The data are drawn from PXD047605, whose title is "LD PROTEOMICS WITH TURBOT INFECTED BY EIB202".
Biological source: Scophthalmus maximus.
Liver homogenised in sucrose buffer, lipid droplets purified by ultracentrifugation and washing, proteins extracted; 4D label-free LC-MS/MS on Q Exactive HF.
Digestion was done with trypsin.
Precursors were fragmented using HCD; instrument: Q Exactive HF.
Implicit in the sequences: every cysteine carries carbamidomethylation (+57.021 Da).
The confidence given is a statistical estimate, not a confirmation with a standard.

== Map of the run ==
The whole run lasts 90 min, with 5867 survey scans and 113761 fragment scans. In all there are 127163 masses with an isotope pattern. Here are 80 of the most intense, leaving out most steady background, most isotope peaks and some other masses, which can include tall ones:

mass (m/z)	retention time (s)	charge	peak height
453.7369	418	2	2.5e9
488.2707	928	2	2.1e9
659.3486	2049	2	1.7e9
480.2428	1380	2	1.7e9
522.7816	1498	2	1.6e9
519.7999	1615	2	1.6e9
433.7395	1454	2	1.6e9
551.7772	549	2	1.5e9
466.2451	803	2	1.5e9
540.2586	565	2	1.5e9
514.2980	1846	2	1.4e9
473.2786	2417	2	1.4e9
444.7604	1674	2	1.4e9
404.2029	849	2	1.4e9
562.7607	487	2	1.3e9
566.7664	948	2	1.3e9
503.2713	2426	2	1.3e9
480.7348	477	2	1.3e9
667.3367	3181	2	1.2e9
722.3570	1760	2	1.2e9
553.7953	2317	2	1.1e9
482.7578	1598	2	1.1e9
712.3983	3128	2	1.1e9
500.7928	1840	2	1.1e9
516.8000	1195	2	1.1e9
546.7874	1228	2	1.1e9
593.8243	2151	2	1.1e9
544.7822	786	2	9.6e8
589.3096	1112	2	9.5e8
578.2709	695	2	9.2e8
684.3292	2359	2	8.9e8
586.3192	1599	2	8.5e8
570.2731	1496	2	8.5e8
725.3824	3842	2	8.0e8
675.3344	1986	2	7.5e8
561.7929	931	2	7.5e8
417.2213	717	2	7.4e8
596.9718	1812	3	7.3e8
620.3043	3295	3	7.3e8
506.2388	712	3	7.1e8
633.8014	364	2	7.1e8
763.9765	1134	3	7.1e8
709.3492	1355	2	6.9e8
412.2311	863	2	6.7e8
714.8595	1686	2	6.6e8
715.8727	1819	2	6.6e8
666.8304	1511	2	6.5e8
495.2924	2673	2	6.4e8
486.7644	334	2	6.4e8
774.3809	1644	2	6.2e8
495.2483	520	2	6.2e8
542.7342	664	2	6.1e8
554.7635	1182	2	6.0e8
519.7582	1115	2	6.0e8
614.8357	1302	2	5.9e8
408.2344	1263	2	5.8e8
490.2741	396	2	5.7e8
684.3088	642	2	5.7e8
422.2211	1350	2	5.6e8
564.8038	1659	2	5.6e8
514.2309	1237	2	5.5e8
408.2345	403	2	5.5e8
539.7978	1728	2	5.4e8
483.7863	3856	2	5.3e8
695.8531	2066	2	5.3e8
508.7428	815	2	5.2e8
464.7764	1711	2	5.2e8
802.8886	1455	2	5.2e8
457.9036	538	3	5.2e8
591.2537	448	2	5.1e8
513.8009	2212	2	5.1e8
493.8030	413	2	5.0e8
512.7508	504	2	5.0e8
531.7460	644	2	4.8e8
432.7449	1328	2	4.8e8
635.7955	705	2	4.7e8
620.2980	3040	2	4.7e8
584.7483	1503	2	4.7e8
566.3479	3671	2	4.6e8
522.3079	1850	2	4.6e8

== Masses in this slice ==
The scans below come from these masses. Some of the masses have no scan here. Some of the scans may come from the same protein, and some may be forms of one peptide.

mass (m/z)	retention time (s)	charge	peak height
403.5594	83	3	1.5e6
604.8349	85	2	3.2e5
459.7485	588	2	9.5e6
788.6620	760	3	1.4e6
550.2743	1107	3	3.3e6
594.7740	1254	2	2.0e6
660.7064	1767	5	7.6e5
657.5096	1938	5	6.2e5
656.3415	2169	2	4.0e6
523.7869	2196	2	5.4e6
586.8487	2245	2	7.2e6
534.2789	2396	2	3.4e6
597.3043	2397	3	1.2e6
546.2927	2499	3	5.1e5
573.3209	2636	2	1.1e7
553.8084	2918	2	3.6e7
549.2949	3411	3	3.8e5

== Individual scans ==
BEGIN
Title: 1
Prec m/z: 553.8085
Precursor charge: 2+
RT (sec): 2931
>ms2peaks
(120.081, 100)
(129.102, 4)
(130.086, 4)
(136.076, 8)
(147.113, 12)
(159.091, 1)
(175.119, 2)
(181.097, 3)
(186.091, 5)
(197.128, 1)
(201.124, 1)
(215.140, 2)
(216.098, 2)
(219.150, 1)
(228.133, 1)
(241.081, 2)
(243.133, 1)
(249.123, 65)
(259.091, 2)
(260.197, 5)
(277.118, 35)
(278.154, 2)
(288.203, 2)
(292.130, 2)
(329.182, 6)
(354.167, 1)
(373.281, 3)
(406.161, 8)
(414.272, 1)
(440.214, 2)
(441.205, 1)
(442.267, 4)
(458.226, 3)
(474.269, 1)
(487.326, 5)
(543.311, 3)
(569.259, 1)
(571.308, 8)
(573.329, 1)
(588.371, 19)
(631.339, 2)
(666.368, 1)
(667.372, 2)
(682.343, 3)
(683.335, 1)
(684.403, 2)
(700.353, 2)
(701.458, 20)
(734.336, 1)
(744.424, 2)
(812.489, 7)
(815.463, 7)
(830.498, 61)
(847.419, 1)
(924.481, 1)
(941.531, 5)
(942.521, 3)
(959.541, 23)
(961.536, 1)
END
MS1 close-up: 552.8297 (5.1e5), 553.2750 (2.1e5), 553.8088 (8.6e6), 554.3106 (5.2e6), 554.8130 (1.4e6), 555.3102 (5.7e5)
Labelled peaks:
* 147.113 = y_1 +K
* 260.197 = y_2 +I
* 373.281 = y_3 +L
* 487.326 = y_4 +N
* 588.371 = y_5 +T
* 701.458 = y_6 +L
* 830.498 = y_7 +E
* 959.541 = y_8 +E
* 277.118 = b_2 +FE
* 406.161 = b_3 +E
* 734.336 = b_6 +LTN
* 847.419 = b_7 +L
* 129.102 = y_1-18
* 130.086 = y_1-17
* 812.489 = y_7-18
* 941.531 = y_8-18
* 942.521 = y_8-17
* 249.123 = a_2
* 197.128 = internal LT-18
* 215.140 = internal LT
* 216.098 = internal TN
* 228.133 = internal NL
* 241.081 = internal EE-18
* 243.133 = internal EL
* 259.091 = internal EE
* 329.182 = internal LTN
* 442.267 = internal LTNL
* 458.226 = internal ELTN
* 120.081 = Imm-F
Top candidate: FEELTNLIK [0.99]

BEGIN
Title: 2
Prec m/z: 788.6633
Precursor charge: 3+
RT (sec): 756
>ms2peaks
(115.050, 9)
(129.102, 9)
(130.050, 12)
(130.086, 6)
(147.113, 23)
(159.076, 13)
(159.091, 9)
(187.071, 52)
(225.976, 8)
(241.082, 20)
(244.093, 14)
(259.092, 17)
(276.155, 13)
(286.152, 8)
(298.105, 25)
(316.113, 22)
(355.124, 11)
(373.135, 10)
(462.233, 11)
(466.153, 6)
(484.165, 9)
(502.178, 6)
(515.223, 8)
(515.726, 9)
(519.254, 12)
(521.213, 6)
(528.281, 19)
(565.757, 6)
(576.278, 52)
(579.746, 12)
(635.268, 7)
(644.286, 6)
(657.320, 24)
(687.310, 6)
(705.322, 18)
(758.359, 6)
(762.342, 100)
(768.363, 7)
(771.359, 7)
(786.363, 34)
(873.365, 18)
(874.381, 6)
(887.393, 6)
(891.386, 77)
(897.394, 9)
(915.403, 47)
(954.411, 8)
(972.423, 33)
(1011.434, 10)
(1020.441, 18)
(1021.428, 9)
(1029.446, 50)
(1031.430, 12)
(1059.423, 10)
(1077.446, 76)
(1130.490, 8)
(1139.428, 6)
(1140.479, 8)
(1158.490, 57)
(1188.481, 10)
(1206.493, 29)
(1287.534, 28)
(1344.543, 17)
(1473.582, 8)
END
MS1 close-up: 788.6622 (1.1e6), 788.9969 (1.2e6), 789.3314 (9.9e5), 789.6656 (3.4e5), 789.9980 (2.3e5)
Labelled peaks:
* 147.113 = y_1 +K
* 276.155 = y_2 +E
* 462.233 = y_3 +W
* 519.254 = y_4 +G
* 576.278 = y_5 +G
* 705.322 = y_6 +E
* 762.342 = y_7 +G
* 891.386 = y_8 +E
* 1020.441 = y_9 +E
* 1077.446 = y_10 +G
* 1206.493 = y_11 +E
* 286.152 = b_2 +ER
* 528.281 = b_4 +LE
* 657.320 = b_5 +E
* 786.363 = b_6 +E
* 915.403 = b_7 +E
* 972.423 = b_8 +G
* 1029.446 = b_9 +G
* 515.223 = b_9(2+)
* 1158.490 = b_10 +E
* 579.746 = b_10(2+)
* 1287.534 = b_11 +E
* 1344.543 = b_12 +G
* 1473.582 = b_13 +E
* 129.102 = y_1-18
* 130.086 = y_1-17
* 687.310 = y_6-18
* 873.365 = y_8-18
* 1059.423 = y_10-18
* 1188.481 = y_11-18
* 768.363 = b_6-18
* 897.394 = b_7-18
* 954.411 = b_8-18
* 1011.434 = b_9-18
* 1140.479 = b_10-18
* 635.268 = b_11-18(2+)
* 1130.490 = a_10
* 115.050 = internal GG
* 159.076 = internal EG-28
* 187.071 = internal EG
* 241.082 = internal EE-18
* 244.093 = internal EGG
* 259.092 = internal EE
* 298.105 = internal EEG-18
* 316.113 = internal EEG
* 373.135 = internal EEGG
* 159.091 = Imm-W
* 515.726 = b_9(2+)+i
Top candidate: ERLEEEEGGEEGEEGEGGWEK [0.99]

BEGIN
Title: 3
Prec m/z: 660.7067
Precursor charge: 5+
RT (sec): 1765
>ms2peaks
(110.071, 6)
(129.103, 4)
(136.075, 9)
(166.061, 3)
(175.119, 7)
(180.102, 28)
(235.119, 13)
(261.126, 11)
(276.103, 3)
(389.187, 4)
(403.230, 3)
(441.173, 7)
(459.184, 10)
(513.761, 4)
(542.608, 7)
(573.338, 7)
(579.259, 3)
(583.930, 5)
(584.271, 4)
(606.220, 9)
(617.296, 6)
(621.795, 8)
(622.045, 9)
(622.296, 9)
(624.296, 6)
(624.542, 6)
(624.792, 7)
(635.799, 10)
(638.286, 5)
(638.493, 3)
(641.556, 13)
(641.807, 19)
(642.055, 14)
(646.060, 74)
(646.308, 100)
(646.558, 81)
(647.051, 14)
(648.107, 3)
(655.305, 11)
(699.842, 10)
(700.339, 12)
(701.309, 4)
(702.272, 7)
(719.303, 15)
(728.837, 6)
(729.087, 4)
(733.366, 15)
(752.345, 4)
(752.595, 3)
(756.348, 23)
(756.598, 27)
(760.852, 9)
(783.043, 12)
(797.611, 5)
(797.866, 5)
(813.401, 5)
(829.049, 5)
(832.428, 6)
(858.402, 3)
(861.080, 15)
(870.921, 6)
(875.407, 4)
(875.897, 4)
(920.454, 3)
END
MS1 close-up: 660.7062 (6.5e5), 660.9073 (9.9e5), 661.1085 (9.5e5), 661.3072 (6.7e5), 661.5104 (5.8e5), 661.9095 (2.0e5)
Labelled peaks:
* 175.119 = y_1 +R
* 403.230 = y_3 +ID
* 573.338 = y_5 +GI
* 733.366 = y_6 +C
* 832.428 = y_7 +V
* 513.761 = y_9(2+) +GH
* 635.799 = y_11(2+) +DE
* 699.842 = y_12(2+) +K
* 813.401 = y_14(2+) +NL
* 542.608 = y_14(3+)
* 870.921 = y_15(2+) +D
* 920.454 = y_16(2+) +V
* 783.043 = y_20(3+)
* 861.080 = y_22(3+) +PH
* 261.126 = b_2 +IM[Oxidation]
* 389.187 = b_3 +Q
* 719.303 = b_6 +NTD
* 655.305 = b_6-64
* 702.272 = b_6-17
* 459.184 = internal QNTD
* 110.071 = Imm-H
* 136.075 = Imm-Y
* 700.339 = y_12(2+)+i
Top candidate: IM[Oxidation]QNTDPHSQEYVDNLKDEGHVCGIIDR [0.99]

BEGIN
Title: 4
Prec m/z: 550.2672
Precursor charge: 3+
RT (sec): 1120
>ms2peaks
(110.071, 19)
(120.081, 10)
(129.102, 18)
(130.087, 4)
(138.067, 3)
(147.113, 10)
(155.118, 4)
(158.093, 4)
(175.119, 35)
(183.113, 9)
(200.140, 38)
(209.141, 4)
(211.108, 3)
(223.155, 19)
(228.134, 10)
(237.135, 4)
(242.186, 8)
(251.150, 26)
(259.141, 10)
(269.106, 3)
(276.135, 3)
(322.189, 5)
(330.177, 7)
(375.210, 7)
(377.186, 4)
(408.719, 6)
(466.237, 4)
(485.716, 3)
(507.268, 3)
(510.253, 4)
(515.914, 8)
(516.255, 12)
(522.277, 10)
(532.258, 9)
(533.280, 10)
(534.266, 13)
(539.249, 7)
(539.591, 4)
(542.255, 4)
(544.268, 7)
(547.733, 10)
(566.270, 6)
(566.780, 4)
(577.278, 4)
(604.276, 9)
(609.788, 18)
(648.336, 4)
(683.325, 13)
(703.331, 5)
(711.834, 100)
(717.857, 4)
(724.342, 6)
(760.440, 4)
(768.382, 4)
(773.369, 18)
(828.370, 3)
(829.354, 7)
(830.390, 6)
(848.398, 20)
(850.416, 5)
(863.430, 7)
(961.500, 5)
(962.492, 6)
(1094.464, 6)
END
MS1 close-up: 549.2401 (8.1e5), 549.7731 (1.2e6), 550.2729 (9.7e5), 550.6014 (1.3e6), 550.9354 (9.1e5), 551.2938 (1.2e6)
Labelled peaks:
* 175.119 = y_1 +R
* 648.336 = y_5
* 1094.464 = y_9
* 547.733 = y_9(2+)
* 604.276 = y_10(2+) +L
* 158.093 = y_1-17
* 544.268 = prec-18(3+)
Top candidate: QSLLLSDDEEDTKR [0.90]

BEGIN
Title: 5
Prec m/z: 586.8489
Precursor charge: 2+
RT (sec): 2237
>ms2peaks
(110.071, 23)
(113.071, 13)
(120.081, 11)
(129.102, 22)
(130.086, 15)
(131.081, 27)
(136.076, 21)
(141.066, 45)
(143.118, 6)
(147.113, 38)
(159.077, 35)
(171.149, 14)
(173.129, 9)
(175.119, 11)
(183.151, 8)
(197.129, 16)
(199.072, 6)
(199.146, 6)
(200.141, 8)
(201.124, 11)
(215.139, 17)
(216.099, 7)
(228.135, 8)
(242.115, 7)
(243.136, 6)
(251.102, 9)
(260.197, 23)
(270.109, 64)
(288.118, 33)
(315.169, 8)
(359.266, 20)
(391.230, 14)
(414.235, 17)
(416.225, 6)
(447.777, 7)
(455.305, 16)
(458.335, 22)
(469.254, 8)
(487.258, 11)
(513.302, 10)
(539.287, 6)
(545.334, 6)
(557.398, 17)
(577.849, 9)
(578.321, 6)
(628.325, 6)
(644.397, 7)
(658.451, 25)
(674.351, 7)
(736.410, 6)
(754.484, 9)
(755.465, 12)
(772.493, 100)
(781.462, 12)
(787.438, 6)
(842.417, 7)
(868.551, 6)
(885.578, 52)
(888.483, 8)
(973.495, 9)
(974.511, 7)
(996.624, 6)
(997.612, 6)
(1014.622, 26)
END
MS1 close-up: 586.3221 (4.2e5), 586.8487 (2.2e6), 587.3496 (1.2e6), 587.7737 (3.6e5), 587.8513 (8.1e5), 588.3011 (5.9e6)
Labelled peaks:
* 147.113 = y_1 +K
* 260.197 = y_2 +L
* 359.266 = y_3 +V
* 458.335 = y_4 +V
* 557.398 = y_5 +V
* 658.451 = y_6 +T
* 772.493 = y_7 +N
* 885.578 = y_8 +I
* 1014.622 = y_9 +E
* 159.077 = b_2 +GT
* 288.118 = b_3 +E
* 129.102 = y_1-18
* 130.086 = y_1-17
* 754.484 = y_7-18
* 755.465 = y_7-17
* 868.551 = y_8-17
* 141.066 = b_2-18
* 270.109 = b_3-18
* 131.081 = a_2
* 577.849 = prec-18(2+)
* 171.149 = internal VV-28
* 173.129 = internal TV-28
* 199.146 = internal VV
* 200.141 = internal IN-28
* 201.124 = internal TV
* 215.139 = internal EI-28
* 216.099 = internal NT
* 228.135 = internal IN
* 243.136 = internal EI
* 315.169 = internal NTV
* 414.235 = internal NTVV
Top candidate: GTEINTVVVLK [0.99]

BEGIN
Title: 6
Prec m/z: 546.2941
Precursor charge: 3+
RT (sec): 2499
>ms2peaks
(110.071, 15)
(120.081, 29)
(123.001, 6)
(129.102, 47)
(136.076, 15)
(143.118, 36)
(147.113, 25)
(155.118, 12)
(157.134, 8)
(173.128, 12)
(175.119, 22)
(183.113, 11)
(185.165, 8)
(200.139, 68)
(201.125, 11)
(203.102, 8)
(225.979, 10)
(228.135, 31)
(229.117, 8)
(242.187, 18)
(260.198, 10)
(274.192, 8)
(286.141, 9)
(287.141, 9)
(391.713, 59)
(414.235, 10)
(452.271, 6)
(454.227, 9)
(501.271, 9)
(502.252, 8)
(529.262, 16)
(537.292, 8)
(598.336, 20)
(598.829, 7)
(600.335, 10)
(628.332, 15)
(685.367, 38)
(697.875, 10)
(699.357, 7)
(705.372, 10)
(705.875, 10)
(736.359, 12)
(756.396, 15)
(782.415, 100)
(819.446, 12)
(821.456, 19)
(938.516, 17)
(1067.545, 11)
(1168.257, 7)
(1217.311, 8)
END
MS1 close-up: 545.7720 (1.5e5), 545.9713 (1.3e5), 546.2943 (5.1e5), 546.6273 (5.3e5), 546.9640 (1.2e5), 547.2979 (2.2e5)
Labelled peaks:
* 175.119 = y_1 +R
* 598.336 = y_4 +FYI
* 685.367 = y_5 +S
* 782.415 = y_6 +P
* 391.713 = y_6(2+)
* 938.516 = y_8 +GV
* 1067.545 = y_9 +E
* 705.372 = y_12(2+) +VDK
* 228.135 = b_2 +NI
* 699.357 = b_6
* 756.396 = b_7 +G
* 200.139 = a_2
* 286.141 = internal EGV
* 414.235 = internal KEGV
* 120.081 = Imm-F
* 136.076 = Imm-Y
* 705.875 = y_12(2+)+i
Top candidate: NIVDKEGVPSFYIR [0.99]

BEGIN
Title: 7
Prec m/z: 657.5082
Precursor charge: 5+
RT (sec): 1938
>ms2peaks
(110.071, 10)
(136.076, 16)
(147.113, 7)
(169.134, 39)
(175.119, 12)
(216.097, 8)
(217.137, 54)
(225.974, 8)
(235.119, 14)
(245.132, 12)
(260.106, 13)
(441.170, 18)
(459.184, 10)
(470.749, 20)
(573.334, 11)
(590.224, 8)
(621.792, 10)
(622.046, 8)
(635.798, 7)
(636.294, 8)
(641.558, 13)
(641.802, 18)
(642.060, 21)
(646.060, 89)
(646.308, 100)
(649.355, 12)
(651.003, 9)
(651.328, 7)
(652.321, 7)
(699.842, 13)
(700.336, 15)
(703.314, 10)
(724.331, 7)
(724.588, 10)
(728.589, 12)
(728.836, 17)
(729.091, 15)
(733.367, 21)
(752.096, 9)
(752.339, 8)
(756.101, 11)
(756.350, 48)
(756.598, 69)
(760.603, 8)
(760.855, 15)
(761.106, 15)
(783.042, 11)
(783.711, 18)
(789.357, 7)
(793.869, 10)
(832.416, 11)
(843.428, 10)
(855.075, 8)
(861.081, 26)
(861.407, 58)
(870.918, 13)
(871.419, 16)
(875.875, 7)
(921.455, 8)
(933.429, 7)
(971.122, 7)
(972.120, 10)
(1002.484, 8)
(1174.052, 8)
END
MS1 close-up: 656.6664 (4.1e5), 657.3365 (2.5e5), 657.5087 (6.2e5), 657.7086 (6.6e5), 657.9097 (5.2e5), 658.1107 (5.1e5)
Against scan 3, this peptide measures about 15.99 Da lighter. The peaks in common include that scan's y_1, y_5, y_6, y_11(2+), y_12(2+), y_15(2+), y_20(3+) and y_22(3+). Shifted by that mass: that scan's b_2 to 245.132, b_6 to 703.314.
Labelled peaks:
* 175.119 = y_1 +R
* 573.334 = y_5
* 733.367 = y_6 +C
* 635.798 = y_11(2+)
* 699.842 = y_12(2+) +K
* 870.918 = y_15(2+) +DNL
* 1174.052 = y_20(2+)
* 783.042 = y_20(3+)
* 861.081 = y_22(3+) +PH
* 971.122 = y_25(3+) +NTD
* 245.132 = b_2 +IM
* 703.314 = b_6
* 217.137 = a_2
* 459.184 = internal QNTD
* 110.071 = Imm-H
* 136.076 = Imm-Y
* 636.294 = y_11(2+)+i
* 871.419 = y_15(2+)+i
Top candidate: IMQNTDPHSQEYVDNLKDEGHVCGIIDR [0.90]

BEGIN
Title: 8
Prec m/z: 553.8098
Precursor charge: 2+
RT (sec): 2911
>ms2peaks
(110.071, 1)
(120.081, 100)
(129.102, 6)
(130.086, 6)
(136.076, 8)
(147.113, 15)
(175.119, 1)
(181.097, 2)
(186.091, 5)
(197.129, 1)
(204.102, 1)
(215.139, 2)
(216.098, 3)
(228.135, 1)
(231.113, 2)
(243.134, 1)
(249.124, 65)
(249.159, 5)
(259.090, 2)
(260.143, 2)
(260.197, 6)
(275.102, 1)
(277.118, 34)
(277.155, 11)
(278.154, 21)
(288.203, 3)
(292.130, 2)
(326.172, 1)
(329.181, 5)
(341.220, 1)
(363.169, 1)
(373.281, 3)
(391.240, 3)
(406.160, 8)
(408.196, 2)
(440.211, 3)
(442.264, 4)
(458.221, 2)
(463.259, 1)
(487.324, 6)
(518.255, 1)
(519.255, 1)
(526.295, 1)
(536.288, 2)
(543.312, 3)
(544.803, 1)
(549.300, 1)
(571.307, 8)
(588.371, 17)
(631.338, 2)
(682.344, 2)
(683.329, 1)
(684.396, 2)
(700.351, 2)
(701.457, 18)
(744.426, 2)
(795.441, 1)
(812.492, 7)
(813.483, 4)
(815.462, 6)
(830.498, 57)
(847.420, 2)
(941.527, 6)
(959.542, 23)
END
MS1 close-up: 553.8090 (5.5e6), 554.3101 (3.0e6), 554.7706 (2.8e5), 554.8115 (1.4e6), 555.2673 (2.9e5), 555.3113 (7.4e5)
The same precursor as scan 1 and at about the same time. The peaks in common include scan 1's y_1, y_2, y_3, y_4, y_5, y_6, y_7 and y_8.
Labelled peaks:
* 147.113 = y_1 +K
* 260.197 = y_2 +I
* 373.281 = y_3 +L
* 487.324 = y_4 +N
* 588.371 = y_5 +T
* 701.457 = y_6 +L
* 830.498 = y_7 +E
* 959.542 = y_8 +E
* 277.118 = b_2 +FE
* 406.160 = b_3 +E
* 847.420 = b_7
* 129.102 = y_1-18
* 130.086 = y_1-17
* 812.492 = y_7-18
* 941.527 = y_8-18
* 249.124 = a_2
* 544.803 = prec-18(2+)
* 197.129 = internal LT-18
* 215.139 = internal LT
* 216.098 = internal TN
* 228.135 = internal NL
* 243.134 = internal EL
* 259.090 = internal EE
* 329.181 = internal LTN
* 341.220 = internal NLI
* 442.264 = internal LTNL
* 458.221 = internal ELTN
* 120.081 = Imm-F
Top candidate: FEELTNLIK [0.99]

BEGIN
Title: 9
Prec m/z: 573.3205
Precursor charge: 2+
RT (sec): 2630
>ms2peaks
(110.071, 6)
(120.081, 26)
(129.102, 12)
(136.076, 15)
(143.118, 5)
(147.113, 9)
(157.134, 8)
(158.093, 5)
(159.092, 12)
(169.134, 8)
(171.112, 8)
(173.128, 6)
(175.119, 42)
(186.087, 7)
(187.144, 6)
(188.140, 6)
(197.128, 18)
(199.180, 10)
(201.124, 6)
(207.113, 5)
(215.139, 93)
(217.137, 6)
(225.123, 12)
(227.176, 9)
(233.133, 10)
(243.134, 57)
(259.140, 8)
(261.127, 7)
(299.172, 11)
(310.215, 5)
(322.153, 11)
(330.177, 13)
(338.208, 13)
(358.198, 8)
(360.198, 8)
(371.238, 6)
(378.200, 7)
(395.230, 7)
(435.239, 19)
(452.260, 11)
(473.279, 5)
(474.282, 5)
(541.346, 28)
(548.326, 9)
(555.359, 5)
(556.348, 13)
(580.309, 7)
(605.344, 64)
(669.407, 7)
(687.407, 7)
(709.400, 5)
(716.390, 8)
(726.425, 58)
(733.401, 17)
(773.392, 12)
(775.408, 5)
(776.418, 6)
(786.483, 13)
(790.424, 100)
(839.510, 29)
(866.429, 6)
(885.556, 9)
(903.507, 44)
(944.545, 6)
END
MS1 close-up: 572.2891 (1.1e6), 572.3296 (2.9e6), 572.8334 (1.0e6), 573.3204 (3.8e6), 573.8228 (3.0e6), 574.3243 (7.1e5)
Labelled peaks:
* 175.119 = y_1 +R
* 322.153 = y_2 +M[Oxidation]
* 435.239 = y_3 +L
* 548.326 = y_4 +L
* 605.344 = y_5 +G
* 733.401 = y_6 +Q
* 790.424 = y_7 +G
* 903.507 = y_8 +L
* 452.260 = y_8(2+)
* 243.134 = b_2 +EL
* 158.093 = y_1-17
* 371.238 = y_3-64
* 541.346 = y_5-64
* 669.407 = y_6-64
* 726.425 = y_7-64
* 773.392 = y_7-17
* 839.510 = y_8-64
* 225.123 = b_2-18
* 338.208 = b_3-18
* 395.230 = b_4-18
* 580.309 = b_6-18
* 215.139 = a_2
* 143.118 = internal LG-28
* 171.112 = internal LG
* 186.087 = internal GQ
* 199.180 = internal LL-28
* 227.176 = internal LL
* 233.133 = internal LM[Oxidation]-28
* 261.127 = internal LM[Oxidation]
* 299.172 = internal LGQ
Top candidate: ELLGQGLLM[Oxidation]R [0.99]

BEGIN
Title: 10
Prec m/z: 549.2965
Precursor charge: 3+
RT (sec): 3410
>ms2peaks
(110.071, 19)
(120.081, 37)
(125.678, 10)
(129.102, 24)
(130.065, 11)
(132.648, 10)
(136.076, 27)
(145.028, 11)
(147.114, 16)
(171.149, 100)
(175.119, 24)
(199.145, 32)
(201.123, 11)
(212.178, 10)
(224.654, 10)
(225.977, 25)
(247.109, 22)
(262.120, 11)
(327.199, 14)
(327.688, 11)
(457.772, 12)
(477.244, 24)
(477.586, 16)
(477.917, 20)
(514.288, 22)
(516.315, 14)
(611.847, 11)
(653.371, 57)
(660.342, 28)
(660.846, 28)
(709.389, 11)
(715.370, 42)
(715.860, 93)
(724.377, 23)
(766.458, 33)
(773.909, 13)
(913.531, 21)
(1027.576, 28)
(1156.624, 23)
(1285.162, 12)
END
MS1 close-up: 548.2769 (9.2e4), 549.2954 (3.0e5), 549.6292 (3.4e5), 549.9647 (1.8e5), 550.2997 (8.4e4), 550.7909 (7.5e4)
Labelled peaks:
* 175.119 = y_1 +R
* 516.315 = y_4 +EVL
* 653.371 = y_5 +H
* 766.458 = y_6 +I
* 913.531 = y_7 +F
* 1027.576 = y_8 +N
* 514.288 = y_8(2+)
* 1156.624 = y_9 +E
* 660.342 = y_10(2+) +Y
* 724.377 = y_11(2+) +Q
* 773.909 = y_12(2+) +V
* 199.145 = b_2 +VV
* 327.199 = b_3 +Q
* 715.370 = y_11-18(2+)
* 715.860 = y_11-17(2+)
* 171.149 = a_2
* 262.120 = internal NF
* 110.071 = Imm-H
* 120.081 = Imm-F
* 136.076 = Imm-Y
* 660.846 = y_10(2+)+i
Top candidate: VVQYENFIHEVLR [0.99]

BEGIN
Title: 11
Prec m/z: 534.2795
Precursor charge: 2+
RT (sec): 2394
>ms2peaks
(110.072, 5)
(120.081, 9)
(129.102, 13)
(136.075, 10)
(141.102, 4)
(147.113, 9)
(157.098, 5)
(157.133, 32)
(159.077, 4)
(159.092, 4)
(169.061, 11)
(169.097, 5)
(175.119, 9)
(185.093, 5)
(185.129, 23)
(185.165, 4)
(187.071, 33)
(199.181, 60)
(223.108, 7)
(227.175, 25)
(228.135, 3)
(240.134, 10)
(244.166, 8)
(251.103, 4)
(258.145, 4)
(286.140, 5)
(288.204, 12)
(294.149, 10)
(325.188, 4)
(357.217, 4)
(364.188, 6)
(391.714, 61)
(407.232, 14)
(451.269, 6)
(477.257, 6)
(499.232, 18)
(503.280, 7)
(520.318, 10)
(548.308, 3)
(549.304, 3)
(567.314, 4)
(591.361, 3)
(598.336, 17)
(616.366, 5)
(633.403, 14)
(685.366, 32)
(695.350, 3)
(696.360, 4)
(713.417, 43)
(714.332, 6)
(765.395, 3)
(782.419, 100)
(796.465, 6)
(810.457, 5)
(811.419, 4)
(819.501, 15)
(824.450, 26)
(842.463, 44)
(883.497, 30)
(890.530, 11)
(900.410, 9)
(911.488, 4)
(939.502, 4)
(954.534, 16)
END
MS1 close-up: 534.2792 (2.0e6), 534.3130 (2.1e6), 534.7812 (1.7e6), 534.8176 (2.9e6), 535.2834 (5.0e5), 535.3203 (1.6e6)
Relative to scan 6, the neutral mass is about 569.32 Da lighter. Recurring here: scan 6's y_1, y_4, y_5, y_6 and y_6(2+).
Labelled peaks:
* 175.119 = y_1 +R
* 288.204 = y_2 +I
* 451.269 = y_3 +Y
* 598.336 = y_4 +F
* 685.366 = y_5 +S
* 782.419 = y_6 +P
* 391.714 = y_6(2+)
* 187.071 = b_2 +EG
* 286.140 = b_3 +V
* 765.395 = y_6-17
* 169.061 = b_2-18
* 159.077 = a_2
* 258.145 = a_3
* 120.081 = Imm-F
* 136.075 = Imm-Y
Top candidate: EGVPSFYIR [0.99]
Probably co-isolated: IASYLILM[Oxidation]K, charge 2, m/z 534.32; its peaks: y_1 147.113, b_2 185.129, y_2 294.149, y_3 407.232, y_4 520.318, b_5 548.308, y_5 633.403, y_6 796.465, y_7 883.497, y_8 954.534

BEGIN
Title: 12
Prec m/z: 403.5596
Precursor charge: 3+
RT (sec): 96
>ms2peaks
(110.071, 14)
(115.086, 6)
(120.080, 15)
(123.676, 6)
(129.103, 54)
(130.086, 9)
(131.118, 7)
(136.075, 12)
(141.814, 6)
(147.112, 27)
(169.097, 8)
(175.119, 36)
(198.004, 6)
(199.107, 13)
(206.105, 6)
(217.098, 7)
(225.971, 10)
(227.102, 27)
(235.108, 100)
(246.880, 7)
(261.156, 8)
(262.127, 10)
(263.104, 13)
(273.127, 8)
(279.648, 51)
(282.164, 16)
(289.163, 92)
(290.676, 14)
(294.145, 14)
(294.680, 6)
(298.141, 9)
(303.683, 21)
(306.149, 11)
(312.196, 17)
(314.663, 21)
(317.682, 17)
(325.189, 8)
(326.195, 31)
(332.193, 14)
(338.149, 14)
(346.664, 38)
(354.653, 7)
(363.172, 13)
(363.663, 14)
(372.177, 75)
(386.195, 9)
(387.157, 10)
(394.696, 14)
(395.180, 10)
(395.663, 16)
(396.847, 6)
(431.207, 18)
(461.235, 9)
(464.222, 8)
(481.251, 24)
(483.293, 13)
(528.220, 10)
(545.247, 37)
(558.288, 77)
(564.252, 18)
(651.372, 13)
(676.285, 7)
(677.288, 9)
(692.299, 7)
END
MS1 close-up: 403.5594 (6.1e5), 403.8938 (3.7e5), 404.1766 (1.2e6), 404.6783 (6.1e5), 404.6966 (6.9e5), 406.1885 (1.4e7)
Labelled peaks:
* 147.112 = y_1 +K
* 261.156 = y_2 +N
* 332.193 = y_3 +A
* 461.235 = y_4 +E
* 558.288 = y_5 +P
* 279.648 = y_5(2+)
* 129.103 = b_2(2+) +KK
* 483.293 = b_4 +PE
* 290.676 = b_5(2+) +P
* 326.195 = b_6(2+) +A
* 130.086 = y_1-17
* 282.164 = b_5-17(2+)
* 317.682 = b_6-17(2+)
* 298.141 = internal EPA
Top candidate: KKPEPAPEANK [0.99]

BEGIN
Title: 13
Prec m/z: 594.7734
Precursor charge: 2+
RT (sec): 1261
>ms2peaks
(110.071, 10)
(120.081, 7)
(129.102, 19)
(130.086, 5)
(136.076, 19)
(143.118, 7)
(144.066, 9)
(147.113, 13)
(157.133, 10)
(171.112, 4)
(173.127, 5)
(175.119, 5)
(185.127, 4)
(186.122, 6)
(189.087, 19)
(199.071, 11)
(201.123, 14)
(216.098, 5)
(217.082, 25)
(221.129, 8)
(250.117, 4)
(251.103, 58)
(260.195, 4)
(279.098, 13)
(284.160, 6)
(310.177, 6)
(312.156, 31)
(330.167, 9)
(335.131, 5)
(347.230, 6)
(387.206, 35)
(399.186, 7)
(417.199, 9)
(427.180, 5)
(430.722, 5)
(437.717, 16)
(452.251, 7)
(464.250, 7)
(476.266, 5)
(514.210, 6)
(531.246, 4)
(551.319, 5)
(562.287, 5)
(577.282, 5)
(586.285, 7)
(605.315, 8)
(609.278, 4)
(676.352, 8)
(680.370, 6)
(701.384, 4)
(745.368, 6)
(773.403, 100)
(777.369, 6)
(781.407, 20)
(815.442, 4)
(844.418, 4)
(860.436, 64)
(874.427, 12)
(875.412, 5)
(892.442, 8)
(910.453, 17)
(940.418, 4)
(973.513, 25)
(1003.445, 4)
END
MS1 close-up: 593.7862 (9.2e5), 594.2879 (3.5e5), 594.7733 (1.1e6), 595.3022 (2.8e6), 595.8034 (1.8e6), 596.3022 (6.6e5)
Labelled peaks:
* 147.113 = y_1 +K
* 310.177 = y_2 +Y
* 452.251 = y_4 +AA
* 551.319 = y_5 +V
* 781.407 = y_7 +TE
* 910.453 = y_8 +E
* 279.098 = b_2 +DY
* 129.102 = y_1-18
* 130.086 = y_1-17
* 892.442 = y_8-18
* 251.103 = a_2
* 136.076 = Imm-Y
Top candidate: DYETEVAAYK [0.99]
Probably co-isolated: DTLSPAEESLK, charge 2, m/z 595.30; its peaks: b_2 217.082, y_2 260.195, b_3 330.167, y_3 347.230, b_4 417.199, y_5 605.315, y_6 676.352, y_7 773.403, y_8 860.436

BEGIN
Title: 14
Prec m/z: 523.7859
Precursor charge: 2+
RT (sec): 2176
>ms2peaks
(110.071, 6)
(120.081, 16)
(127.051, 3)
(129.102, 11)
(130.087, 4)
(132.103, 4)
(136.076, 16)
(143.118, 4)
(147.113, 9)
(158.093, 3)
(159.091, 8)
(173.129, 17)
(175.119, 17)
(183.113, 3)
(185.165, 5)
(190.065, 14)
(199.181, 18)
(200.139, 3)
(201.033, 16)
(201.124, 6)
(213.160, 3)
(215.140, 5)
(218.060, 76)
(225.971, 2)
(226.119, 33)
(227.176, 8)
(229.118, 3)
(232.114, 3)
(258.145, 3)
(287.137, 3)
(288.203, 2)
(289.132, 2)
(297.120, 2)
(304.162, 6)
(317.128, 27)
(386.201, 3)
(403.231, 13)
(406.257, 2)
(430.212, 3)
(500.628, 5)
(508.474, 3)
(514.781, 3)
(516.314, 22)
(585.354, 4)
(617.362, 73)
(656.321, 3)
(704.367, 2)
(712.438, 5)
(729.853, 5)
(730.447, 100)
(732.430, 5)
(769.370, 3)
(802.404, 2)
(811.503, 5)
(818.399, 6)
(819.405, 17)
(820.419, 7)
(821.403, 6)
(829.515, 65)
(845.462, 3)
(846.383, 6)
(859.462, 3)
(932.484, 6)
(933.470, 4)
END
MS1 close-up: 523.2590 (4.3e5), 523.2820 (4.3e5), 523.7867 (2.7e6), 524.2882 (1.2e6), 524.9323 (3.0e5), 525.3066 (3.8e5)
Labelled peaks:
* 175.119 = y_1 +R
* 304.162 = y_2 +E
* 403.231 = y_3 +V
* 516.314 = y_4 +L
* 617.362 = y_5 +T
* 730.447 = y_6 +L
* 829.515 = y_7 +V
* 218.060 = b_2 +GC
* 317.128 = b_3 +V
* 430.212 = b_4 +L
* 158.093 = y_1-17
* 287.137 = y_2-17
* 386.201 = y_3-17
* 712.438 = y_6-18
* 811.503 = y_7-18
* 406.257 = y_7-18(2+)
* 190.065 = a_2
* 289.132 = a_3
* 514.781 = prec-18(2+)
* 185.165 = internal VL-28
* 201.124 = internal VE-28
* 213.160 = internal VL
* 215.140 = internal LT
* 229.118 = internal VE
Top candidate: GCVLTLVER [0.99]

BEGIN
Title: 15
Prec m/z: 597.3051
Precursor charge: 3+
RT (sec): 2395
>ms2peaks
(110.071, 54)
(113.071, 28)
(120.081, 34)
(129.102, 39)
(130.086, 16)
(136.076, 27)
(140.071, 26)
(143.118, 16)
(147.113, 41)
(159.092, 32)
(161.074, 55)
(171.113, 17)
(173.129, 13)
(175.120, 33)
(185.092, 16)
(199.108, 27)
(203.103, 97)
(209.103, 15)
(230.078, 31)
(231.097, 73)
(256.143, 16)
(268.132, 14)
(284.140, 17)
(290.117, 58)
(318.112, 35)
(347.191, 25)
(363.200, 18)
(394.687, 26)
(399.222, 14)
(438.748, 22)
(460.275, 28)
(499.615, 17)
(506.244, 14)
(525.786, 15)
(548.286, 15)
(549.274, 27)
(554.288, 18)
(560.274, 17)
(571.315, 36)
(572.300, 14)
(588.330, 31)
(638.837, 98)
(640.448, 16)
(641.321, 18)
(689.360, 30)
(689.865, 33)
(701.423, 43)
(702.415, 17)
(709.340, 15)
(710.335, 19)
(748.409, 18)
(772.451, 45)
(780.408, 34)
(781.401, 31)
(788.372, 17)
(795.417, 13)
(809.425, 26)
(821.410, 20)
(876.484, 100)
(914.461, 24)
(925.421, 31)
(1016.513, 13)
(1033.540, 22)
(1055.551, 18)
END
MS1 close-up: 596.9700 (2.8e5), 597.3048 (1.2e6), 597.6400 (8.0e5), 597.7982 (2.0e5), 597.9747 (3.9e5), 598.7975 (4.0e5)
Labelled peaks:
* 147.113 = y_1 +K
* 347.191 = y_3 +AE
* 460.275 = y_4 +L
* 588.330 = y_5 +Q
* 701.423 = y_6 +L
* 772.451 = y_7 +A
* 1033.540 = y_9 +NM[Oxidation]
* 780.408 = y_14(2+)
* 231.097 = b_2 +TE
* 129.102 = y_1-18
* 130.086 = y_1-17
* 571.315 = y_5-17
* 1016.513 = y_9-17
* 572.300 = y_10-18(2+)
* 748.409 = y_14-64(2+)
* 203.103 = a_2
* 399.222 = internal PTSL
* 641.321 = internal PTSLQN
Top candidate: TEPTSLQNM[Oxidation]ALQLAEK [0.99]

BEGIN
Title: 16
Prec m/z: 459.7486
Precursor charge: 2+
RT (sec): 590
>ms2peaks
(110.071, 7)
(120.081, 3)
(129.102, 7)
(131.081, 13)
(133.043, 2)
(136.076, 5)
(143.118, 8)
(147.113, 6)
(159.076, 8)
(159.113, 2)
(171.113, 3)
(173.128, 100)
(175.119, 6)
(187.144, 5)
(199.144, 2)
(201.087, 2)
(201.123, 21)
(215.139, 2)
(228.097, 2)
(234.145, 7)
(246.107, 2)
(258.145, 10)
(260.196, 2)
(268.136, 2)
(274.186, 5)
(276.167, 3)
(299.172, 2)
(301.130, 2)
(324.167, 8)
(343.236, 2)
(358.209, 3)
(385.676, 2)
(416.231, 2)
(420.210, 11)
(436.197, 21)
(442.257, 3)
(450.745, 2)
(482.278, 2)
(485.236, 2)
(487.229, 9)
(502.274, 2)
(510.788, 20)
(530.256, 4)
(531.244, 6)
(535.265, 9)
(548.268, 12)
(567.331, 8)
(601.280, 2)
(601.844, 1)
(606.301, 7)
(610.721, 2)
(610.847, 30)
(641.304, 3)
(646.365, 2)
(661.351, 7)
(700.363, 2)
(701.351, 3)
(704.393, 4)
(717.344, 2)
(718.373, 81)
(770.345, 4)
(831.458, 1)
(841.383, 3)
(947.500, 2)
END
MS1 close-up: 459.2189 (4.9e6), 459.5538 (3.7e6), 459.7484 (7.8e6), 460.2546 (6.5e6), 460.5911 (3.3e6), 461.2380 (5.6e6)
Labelled peaks:
* 147.113 = y_1 +K
* 234.145 = y_2 +S
* 420.210 = y_4 +GE
* 548.268 = y_5 +Q
* 661.351 = y_6 +L
* 718.373 = y_7 +G
* 831.458 = y_8 +L
* 416.231 = y_8(2+)
* 201.123 = b_2 +SL
* 258.145 = b_3 +G
* 129.102 = y_1-18
* 530.256 = y_5-18
* 531.244 = y_5-17
* 700.363 = y_7-18
* 701.351 = y_7-17
* 173.128 = a_2
* 450.745 = prec-18(2+)
* 143.118 = internal LG-28
* 171.113 = internal LG
* 299.172 = internal GLQ
Top candidate: SLGLQGESK [0.99]
Probably co-isolated: SVHYPGEAVCTR, charge 3, m/z 459.22; its peaks: y_1 175.119, y_2 276.167, b_3 324.167, y_3 436.197, b_4 487.229, y_4 535.265, y_5 606.301, b_6 641.304, b_7 770.345, b_8 841.383

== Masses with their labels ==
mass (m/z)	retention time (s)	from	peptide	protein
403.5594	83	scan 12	KKPEPAPEANK	eif3c
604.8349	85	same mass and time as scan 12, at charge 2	KKPEPAPEANK	eif3c
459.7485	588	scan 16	SLGLQGESK	eif3c
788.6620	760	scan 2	ERLEEEEGGEEGEEGEGGWEK	eif3c
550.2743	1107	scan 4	QSLLLSDDEEDTKR	eif3c
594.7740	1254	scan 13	DYETEVAAYK	eif3c
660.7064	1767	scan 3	IM[Oxidation]QNTDPHSQEYVDNLKDEGHVCGIIDR	eif3c
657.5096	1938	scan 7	IMQNTDPHSQEYVDNLKDEGHVCGIIDR	eif3c
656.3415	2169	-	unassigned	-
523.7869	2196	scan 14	GCVLTLVER	eif3c
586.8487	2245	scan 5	GTEINTVVVLK	eif3c
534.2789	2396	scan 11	EGVPSFYIR	eif3c
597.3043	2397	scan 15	TEPTSLQNM[Oxidation]ALQLAEK	eif3c
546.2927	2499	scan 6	NIVDKEGVPSFYIR	eif3c
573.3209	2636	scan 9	ELLGQGLLM[Oxidation]R	eif3c
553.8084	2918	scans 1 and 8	FEELTNLIK	eif3c
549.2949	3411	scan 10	VVQYENFIHEVLR	Protein UXT (A0A6A4SLJ0)

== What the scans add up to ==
- Scans 1, 2, 3, 4, 5, 6, 7, 8, 9, 11, 12, 13, 14, 15 and 16: 13 peptides of Eukaryotic translation initiation factor 3 subunit C (eif3c, A0A2U9CM80). These scans cover residues 33-46, 56-64, 94-107, 150-159, 199-209, 284-304, 322-332, 443-451, 459-486, 523-531, 644-653 and 847-862 of its 927 residues.